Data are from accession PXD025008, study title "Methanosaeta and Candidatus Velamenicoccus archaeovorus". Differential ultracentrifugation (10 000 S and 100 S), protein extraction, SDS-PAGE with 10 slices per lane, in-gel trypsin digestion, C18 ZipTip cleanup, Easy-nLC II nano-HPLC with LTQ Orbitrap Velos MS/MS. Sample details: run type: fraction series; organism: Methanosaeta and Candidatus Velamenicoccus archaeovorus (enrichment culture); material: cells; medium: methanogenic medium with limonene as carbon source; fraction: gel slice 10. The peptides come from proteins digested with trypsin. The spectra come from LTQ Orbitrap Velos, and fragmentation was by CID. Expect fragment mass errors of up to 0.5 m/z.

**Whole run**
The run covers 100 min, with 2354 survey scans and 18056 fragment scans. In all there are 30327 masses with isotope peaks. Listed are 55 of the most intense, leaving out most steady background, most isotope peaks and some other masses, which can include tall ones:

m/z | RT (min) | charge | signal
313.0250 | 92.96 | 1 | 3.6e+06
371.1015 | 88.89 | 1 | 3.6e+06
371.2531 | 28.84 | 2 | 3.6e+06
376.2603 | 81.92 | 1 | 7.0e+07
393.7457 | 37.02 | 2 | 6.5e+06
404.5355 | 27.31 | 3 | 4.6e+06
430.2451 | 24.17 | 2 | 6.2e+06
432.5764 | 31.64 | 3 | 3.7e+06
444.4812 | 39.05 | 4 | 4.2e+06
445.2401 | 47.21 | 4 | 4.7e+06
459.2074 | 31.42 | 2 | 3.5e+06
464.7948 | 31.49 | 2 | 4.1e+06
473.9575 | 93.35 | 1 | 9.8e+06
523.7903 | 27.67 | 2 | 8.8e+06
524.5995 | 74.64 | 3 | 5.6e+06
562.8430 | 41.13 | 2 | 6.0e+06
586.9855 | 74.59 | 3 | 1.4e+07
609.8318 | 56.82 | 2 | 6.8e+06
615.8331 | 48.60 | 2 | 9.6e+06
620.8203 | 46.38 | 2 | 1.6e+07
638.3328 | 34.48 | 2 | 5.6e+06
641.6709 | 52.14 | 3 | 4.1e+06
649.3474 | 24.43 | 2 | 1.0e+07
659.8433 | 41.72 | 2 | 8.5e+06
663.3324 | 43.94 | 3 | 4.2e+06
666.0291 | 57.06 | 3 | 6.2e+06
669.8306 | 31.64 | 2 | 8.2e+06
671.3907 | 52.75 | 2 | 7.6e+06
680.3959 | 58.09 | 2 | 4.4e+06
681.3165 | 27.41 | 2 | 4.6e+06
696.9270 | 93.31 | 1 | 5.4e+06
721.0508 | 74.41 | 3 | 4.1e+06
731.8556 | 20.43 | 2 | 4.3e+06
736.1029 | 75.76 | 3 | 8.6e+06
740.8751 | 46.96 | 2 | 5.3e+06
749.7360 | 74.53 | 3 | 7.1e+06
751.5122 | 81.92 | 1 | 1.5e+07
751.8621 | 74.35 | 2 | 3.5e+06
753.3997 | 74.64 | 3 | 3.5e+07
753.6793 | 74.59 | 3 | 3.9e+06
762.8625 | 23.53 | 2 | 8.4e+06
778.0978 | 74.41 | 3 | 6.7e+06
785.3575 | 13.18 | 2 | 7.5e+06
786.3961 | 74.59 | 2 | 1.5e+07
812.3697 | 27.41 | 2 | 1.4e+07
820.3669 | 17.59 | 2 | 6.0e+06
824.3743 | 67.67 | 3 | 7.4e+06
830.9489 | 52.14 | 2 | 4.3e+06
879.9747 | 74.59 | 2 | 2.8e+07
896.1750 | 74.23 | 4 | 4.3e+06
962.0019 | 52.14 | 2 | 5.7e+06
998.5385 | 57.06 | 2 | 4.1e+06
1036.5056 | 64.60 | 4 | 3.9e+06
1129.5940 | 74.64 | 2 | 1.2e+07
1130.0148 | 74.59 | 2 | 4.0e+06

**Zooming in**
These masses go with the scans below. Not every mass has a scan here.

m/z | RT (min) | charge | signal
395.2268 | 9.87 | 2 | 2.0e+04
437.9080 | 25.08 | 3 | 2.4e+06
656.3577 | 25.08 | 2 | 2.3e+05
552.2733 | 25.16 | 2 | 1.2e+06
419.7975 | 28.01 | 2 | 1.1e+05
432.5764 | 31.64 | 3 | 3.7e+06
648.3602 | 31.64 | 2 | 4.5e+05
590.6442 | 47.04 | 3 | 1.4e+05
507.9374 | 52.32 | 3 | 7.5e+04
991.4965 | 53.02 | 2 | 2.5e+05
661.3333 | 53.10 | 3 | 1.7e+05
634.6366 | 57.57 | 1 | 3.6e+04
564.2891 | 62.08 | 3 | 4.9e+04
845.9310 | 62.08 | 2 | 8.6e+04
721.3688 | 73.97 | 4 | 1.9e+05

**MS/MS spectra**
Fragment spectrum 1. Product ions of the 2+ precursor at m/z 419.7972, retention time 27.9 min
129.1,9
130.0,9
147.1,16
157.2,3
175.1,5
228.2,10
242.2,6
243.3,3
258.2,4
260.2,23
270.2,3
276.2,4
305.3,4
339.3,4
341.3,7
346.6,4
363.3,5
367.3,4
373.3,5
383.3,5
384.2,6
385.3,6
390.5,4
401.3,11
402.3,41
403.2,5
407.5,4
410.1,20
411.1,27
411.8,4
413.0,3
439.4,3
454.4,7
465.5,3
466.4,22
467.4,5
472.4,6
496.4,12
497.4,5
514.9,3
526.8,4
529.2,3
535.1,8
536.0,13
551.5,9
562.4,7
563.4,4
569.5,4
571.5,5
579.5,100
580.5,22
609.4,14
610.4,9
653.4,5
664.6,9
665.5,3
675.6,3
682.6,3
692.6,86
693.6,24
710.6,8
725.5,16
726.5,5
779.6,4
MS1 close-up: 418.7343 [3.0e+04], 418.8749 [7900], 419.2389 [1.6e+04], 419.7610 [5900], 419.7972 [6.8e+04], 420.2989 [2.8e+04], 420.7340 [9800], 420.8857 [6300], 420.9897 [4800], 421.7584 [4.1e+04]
Explained peaks:
mz,ion
147.1,y1 +K
260.2,y2 +L
373.3,y3 +I
472.4,y4 +V
569.5,y5 +P
682.6,y6 +L
270.2,b2 +RL
367.3,b3 +P
466.4,b4 +V
579.5,b5 +I
692.6,b6 +L
454.4,y4-H2O
562.4,b5-NH3
675.6,b6-NH3
339.3,a3
129.1,a1 or y1-H2O
551.5,a5 or y5-H2O
664.6,a6 or y6-H2O
411.1,prec-H2O++
467.4,b4 iso1
580.5,b5 iso1
693.6,b6 iso1
Putative peptide: RLPVILK, very high

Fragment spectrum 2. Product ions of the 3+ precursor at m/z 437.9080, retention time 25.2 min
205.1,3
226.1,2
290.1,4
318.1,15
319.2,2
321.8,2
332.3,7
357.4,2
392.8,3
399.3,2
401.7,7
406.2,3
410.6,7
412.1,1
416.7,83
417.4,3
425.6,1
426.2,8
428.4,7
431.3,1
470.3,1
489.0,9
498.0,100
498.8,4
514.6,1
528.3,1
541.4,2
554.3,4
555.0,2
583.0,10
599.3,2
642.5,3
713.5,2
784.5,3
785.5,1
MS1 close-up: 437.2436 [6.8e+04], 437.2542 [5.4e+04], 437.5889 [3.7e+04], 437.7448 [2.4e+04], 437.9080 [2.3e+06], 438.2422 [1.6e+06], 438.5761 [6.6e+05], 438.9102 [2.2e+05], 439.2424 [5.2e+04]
Explained peaks:
mz,ion
642.5,y6
357.4,y7++ +A
784.5,y8 +A
392.8,y8++
498.0,y10++ +PI
554.3,y11++ +I
583.0,y12++ +G
205.1,b2 +M(ox)G
318.1,b3 +I
599.3,b6 +PIA
489.0,y10-H2O++
290.1,a3
785.5,y8 iso1
Putative peptide: M(ox)GIPIAATAHSVK, very high

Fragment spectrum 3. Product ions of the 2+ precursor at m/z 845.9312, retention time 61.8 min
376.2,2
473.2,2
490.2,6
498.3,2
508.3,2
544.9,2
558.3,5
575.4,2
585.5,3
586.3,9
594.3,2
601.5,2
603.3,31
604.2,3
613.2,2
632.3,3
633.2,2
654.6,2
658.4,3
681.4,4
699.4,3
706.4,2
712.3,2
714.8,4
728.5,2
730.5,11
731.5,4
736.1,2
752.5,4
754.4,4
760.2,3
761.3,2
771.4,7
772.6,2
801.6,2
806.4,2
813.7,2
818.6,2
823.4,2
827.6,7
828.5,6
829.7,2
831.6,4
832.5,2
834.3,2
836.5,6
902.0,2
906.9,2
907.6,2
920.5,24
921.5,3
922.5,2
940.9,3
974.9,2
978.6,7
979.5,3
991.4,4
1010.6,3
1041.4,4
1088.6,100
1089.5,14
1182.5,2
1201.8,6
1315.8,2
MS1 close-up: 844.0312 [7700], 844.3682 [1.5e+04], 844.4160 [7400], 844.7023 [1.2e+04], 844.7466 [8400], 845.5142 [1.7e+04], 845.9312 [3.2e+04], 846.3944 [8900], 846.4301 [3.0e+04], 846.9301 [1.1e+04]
Explained peaks:
mz,ion
594.3,y5
681.4,y6 +S
752.5,y7 +A
920.5,y9 +PA
991.4,y10 +A
1088.6,y11 +P
544.9,y11++
1201.8,y12 +L
601.5,y12++
1315.8,y13 +N
658.4,y13++
490.2,b4
603.3,b5 +L
771.4,b7 +PA
1010.6,b10 +PAA
806.4,y8-NH3
473.2,b4-NH3
586.3,b5-NH3
754.4,b7-NH3
604.2,b5 iso1
772.6,b7 iso1
1089.5,y11 iso1
Putative peptide: DFLNLPAPAASGQSFR, very high

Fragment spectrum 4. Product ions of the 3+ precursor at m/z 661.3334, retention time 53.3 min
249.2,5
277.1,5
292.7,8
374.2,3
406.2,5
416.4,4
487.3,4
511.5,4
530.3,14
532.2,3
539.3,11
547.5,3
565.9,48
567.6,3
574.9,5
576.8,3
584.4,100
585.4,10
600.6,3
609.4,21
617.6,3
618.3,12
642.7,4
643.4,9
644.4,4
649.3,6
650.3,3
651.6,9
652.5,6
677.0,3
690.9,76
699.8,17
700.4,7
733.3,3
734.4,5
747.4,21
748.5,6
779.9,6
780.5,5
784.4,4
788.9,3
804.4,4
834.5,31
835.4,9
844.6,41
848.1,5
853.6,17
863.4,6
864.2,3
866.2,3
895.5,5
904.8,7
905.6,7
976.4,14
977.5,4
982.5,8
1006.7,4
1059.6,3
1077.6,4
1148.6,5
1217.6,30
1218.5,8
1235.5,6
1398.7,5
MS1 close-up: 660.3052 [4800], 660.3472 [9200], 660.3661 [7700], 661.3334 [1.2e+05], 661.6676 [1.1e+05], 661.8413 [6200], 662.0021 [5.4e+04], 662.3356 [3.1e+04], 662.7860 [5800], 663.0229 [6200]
Explained peaks:
mz,ion
416.4,y4
487.3,y5 +A
584.4,y6 +P
292.7,y6++
747.4,y7 +Y
374.2,y7++
834.5,y8 +S
905.6,y9 +A
1006.7,y10 +T
788.9,y16++
853.6,y17++ +E
277.1,b2 +YL
406.2,b3 +E
734.4,b7
863.4,b8 +E
976.4,b9 +I
1077.6,b10 +T
539.3,b10++
1148.6,b11 +A
574.9,b11++
1235.5,b12 +S
618.3,b12++
1398.7,b13 +Y
699.8,b13++
848.1,b17++
779.9,y16-H2O++
844.6,y17-H2O++
1059.6,b10-H2O
530.3,b10-H2O++
565.9,b11-H2O++
1217.6,b12-H2O
609.4,b12-H2O++
690.9,b13-H2O++
895.5,b18-H2O++
249.2,a2
585.4,y6 iso1
864.2,b8 iso1
977.5,b9 iso1
1218.5,b12-H2O iso1
Putative peptide: YLEGGDVEITASYPAGAIR, very high

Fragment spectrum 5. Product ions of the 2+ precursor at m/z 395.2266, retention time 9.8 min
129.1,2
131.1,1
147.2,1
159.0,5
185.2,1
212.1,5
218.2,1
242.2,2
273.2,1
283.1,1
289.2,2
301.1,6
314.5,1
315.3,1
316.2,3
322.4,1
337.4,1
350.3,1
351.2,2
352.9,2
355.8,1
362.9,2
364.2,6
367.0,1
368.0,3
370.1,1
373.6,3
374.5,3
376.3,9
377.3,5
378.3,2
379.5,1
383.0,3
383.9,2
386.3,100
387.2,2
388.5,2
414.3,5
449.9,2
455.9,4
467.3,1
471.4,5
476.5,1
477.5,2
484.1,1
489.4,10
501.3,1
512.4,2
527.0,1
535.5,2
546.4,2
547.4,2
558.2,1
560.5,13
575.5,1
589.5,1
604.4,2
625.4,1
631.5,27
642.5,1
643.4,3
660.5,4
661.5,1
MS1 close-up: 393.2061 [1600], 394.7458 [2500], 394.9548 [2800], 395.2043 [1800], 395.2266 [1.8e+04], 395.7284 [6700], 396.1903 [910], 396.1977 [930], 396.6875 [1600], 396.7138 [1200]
Explained peaks:
mz,ion
289.2,y3 +AAK
376.3,y4 +S
489.4,y5 +L
560.5,y6 +A
631.5,y7 +A
316.2,y7++
159.0,b2 +GT
301.1,b4 +AA
414.3,b5 +L
643.4,b8 +SAA
471.4,y5-H2O
212.1,b3-H2O
386.3,prec-H2O++
Putative peptide: GTAALSAAK, very high

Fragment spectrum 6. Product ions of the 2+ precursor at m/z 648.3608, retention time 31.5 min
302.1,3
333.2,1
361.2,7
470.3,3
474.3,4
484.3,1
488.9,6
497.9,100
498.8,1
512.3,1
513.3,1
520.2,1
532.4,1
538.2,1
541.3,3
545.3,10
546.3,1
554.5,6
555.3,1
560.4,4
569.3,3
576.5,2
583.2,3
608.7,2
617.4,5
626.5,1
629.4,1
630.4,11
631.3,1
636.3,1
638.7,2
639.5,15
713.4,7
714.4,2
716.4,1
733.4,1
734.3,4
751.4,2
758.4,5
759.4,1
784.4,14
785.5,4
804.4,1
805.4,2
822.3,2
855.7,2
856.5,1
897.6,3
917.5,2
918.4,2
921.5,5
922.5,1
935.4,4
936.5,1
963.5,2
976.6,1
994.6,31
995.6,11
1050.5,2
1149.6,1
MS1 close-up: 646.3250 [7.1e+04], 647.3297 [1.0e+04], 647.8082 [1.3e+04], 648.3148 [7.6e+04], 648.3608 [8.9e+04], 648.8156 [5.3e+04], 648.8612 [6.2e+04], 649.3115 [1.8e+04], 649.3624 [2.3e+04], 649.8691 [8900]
Relative to scan 2, the neutral mass is about 16.00 Da lighter. Recurring here: that scan's y8, y10++ and y11++. Shifted by that mass: scan 2's b3 to 302.1.
Explained peaks:
mz,ion
470.3,y4
541.3,y5 +A
713.4,y7 +AT
784.4,y8 +A
897.6,y9 +I
994.6,y10 +P
497.9,y10++
554.5,y11++ +I
302.1,b3 +MGI
488.9,y10-H2O++
545.3,y11-H2O++
639.5,prec-H2O++
714.4,y7 iso1
785.5,y8 iso1
995.6,y10 iso1
Putative peptide: MGIPIAATAHSVK, very high

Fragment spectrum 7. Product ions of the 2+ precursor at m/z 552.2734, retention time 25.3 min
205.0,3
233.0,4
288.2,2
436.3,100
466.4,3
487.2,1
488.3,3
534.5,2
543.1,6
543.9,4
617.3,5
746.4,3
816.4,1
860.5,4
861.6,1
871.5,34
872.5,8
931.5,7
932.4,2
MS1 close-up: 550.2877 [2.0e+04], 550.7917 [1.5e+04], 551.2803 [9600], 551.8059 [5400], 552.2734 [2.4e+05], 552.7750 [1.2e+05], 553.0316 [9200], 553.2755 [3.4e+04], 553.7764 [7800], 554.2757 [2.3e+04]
Explained peaks:
mz,ion
288.2,y5++
871.5,y8 +PQA
436.3,y8++
233.0,b2 +TM
205.0,a2
872.5,y8 iso1
Putative peptide: TMPQAEALDK, low

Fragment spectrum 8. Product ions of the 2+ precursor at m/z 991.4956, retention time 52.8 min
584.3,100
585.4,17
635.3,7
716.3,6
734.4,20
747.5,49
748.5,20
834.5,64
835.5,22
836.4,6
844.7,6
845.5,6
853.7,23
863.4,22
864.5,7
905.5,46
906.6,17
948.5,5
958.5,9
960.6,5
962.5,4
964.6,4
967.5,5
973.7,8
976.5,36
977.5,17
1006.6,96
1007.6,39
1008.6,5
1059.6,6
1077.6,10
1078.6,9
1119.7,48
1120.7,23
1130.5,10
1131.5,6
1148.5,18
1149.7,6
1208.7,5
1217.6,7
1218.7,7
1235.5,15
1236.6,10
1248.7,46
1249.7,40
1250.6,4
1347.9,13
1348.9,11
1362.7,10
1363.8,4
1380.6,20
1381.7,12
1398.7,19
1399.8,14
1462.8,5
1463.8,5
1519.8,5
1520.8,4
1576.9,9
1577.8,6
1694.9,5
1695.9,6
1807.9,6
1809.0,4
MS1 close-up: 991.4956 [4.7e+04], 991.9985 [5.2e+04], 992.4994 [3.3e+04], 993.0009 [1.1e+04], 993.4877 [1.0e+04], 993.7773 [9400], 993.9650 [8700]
The same neutral mass as scan 4, in a different charge state. Shared peaks include that scan's b12, b13, y6, y7, y8, y9, y10 and y17++.
Explained peaks:
mz,ion
584.3,y6
747.5,y7 +Y
834.5,y8 +S
905.5,y9 +A
1006.6,y10 +T
1119.7,y11 +I
1248.7,y12 +E
1347.9,y13 +V
1462.8,y14 +D
1519.8,y15 +G
1576.9,y16 +G
853.7,y17++ +E
635.3,b6
734.4,b7 +V
863.4,b8 +E
976.5,b9 +I
1077.6,b10 +T
1148.5,b11 +A
1235.5,b12 +S
1398.7,b13 +Y
1694.9,b17
1807.9,b18 +I
716.3,b7-H2O
845.5,b8-H2O
958.5,b9-H2O
1059.6,b10-H2O
1130.5,b11-H2O
1217.6,b12-H2O
1380.6,b13-H2O
948.5,a9
585.4,y6 iso1
748.5,y7 iso1
835.5,y8 iso1
864.5,b8 iso1
906.6,y9 iso1
977.5,b9 iso1
1007.6,y10 iso1
1120.7,y11 iso1
1131.5,b11-H2O iso1
1149.7,b11 iso1
1218.7,b12-H2O iso1
1236.6,b12 iso1
1249.7,y12 iso1
1348.9,y13 iso1
1381.7,b13-H2O iso1
1399.8,b13 iso1
1463.8,y14 iso1
1520.8,y15 iso1
1577.8,y16 iso1
1695.9,b17 iso1
1809.0,b18 iso1
Putative peptide: YLEGGDVEITASYPAGAIR, very high

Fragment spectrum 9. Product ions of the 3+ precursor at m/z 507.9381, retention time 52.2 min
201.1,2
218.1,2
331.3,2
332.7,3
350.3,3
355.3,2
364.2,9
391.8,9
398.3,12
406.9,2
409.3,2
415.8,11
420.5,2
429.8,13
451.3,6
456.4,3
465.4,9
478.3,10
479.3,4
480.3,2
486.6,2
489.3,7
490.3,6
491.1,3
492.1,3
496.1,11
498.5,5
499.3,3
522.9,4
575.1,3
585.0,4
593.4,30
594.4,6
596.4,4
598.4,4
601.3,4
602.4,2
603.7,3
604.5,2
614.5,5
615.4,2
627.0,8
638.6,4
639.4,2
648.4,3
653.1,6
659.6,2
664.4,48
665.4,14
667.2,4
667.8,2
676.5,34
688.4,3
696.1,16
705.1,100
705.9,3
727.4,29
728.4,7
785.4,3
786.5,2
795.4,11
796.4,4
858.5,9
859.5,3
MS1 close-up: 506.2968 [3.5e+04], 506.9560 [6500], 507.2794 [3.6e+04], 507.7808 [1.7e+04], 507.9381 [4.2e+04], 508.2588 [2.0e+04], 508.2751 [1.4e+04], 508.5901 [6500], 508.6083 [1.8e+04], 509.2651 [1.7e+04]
Explained peaks:
mz,ion
218.1,y2 +AK
331.3,y3 +L
478.3,y4 +F
593.4,y5 +D
664.4,y6 +A
795.4,y7 +M
627.0,y11++
676.5,y12++ +V
705.1,y13++ +G
598.4,b6
727.4,b7 +E
364.2,b7++
858.5,b8 +M
429.8,b8++
465.4,b9++ +A
522.9,b10++ +D
596.4,b11++ +F
688.4,b13++ +LA
201.1,y2-NH3
696.1,y13-H2O++
398.3,b4 or y7++
479.3,y4 iso1
594.4,y5 iso1
665.4,y6 iso1
728.4,b7 iso1
796.4,y7 iso1
859.5,b8 iso1
Putative peptide: IGVKAEEMADFLAK, very high

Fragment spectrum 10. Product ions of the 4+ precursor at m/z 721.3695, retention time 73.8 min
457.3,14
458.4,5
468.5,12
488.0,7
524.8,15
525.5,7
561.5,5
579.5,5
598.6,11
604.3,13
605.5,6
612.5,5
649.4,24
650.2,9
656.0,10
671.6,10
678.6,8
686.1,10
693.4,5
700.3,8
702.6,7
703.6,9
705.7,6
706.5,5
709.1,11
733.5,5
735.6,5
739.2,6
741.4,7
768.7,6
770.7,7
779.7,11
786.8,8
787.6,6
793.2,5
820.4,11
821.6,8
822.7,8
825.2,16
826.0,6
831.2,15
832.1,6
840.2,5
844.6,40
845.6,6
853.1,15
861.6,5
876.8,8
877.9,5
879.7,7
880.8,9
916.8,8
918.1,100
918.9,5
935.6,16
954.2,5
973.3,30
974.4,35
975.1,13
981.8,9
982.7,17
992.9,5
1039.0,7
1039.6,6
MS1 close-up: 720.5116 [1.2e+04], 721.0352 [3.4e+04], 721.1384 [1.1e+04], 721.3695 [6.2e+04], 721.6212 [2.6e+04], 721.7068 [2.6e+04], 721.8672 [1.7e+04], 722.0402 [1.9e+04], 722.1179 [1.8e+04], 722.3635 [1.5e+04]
Explained peaks:
mz,ion
786.8,y13++
844.6,y14++ +D
918.1,y15++ +F
974.4,y16++ +L
1039.0,y17++ +E
579.5,b5
735.6,b7 +VG
935.6,b9 +AE
468.5,b9++
524.8,b10++ +L
598.6,b11++ +F
656.0,b12++ +D
Putative peptide: RPLLVVGAELFDDPVM(ox)FDKM(ox)IEMGK, low; RPLLVVGAELFDDPVMFDKM(ox)IEM(ox)GK, very low; RPLLVVGAELFDDPVM(ox)FDKMIEM(ox)GK, very low

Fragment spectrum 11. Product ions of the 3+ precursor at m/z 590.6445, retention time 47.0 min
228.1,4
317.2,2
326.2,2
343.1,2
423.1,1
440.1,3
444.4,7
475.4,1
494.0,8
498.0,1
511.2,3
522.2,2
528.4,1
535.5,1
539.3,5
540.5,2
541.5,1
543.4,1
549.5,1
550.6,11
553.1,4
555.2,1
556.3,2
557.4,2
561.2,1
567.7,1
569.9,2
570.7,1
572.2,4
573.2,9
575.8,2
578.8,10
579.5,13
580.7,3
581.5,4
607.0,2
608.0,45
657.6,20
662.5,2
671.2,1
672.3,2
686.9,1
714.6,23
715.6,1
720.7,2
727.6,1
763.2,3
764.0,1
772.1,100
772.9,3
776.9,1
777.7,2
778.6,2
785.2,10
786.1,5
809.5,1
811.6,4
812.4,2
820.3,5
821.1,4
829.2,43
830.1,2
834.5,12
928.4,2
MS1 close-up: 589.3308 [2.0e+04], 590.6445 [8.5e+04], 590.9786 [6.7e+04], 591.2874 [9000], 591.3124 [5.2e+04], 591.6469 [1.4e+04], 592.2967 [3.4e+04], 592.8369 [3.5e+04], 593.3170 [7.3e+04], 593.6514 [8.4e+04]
Explained peaks:
mz,ion
444.4,y8++
494.0,y9++ +V
550.6,y10++ +I
608.0,y11++ +D
657.6,y12++ +V
714.6,y13++ +N
772.1,y14++ +D
829.2,y15++ +N
553.1,y15+++
228.1,b2 +LN
343.1,b3 +D
556.3,b5 +NV
440.1,b4-NH3
539.3,b5-NH3
540.5,b5-NH3 iso1
Putative peptide: LNDNVDIVGMRPEIGK, very high

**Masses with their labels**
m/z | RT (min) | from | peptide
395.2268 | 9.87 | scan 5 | GTAALSAAK
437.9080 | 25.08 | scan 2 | M(ox)GIPIAATAHSVK
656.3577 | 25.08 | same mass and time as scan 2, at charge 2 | M(ox)GIPIAATAHSVK
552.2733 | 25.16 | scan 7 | TMPQAEALDK (uncertain)
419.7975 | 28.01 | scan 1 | RLPVILK
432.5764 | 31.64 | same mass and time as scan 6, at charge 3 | MGIPIAATAHSVK
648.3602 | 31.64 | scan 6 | MGIPIAATAHSVK
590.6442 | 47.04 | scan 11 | LNDNVDIVGMRPEIGK
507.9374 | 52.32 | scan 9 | IGVKAEEMADFLAK
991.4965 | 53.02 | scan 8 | YLEGGDVEITASYPAGAIR
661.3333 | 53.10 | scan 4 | YLEGGDVEITASYPAGAIR
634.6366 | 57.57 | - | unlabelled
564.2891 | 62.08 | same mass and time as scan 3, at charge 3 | DFLNLPAPAASGQSFR
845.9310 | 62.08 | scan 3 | DFLNLPAPAASGQSFR
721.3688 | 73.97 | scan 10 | RPLLVVGAELFDDPVM(ox)FDKM(ox)IEMGK (site uncertain)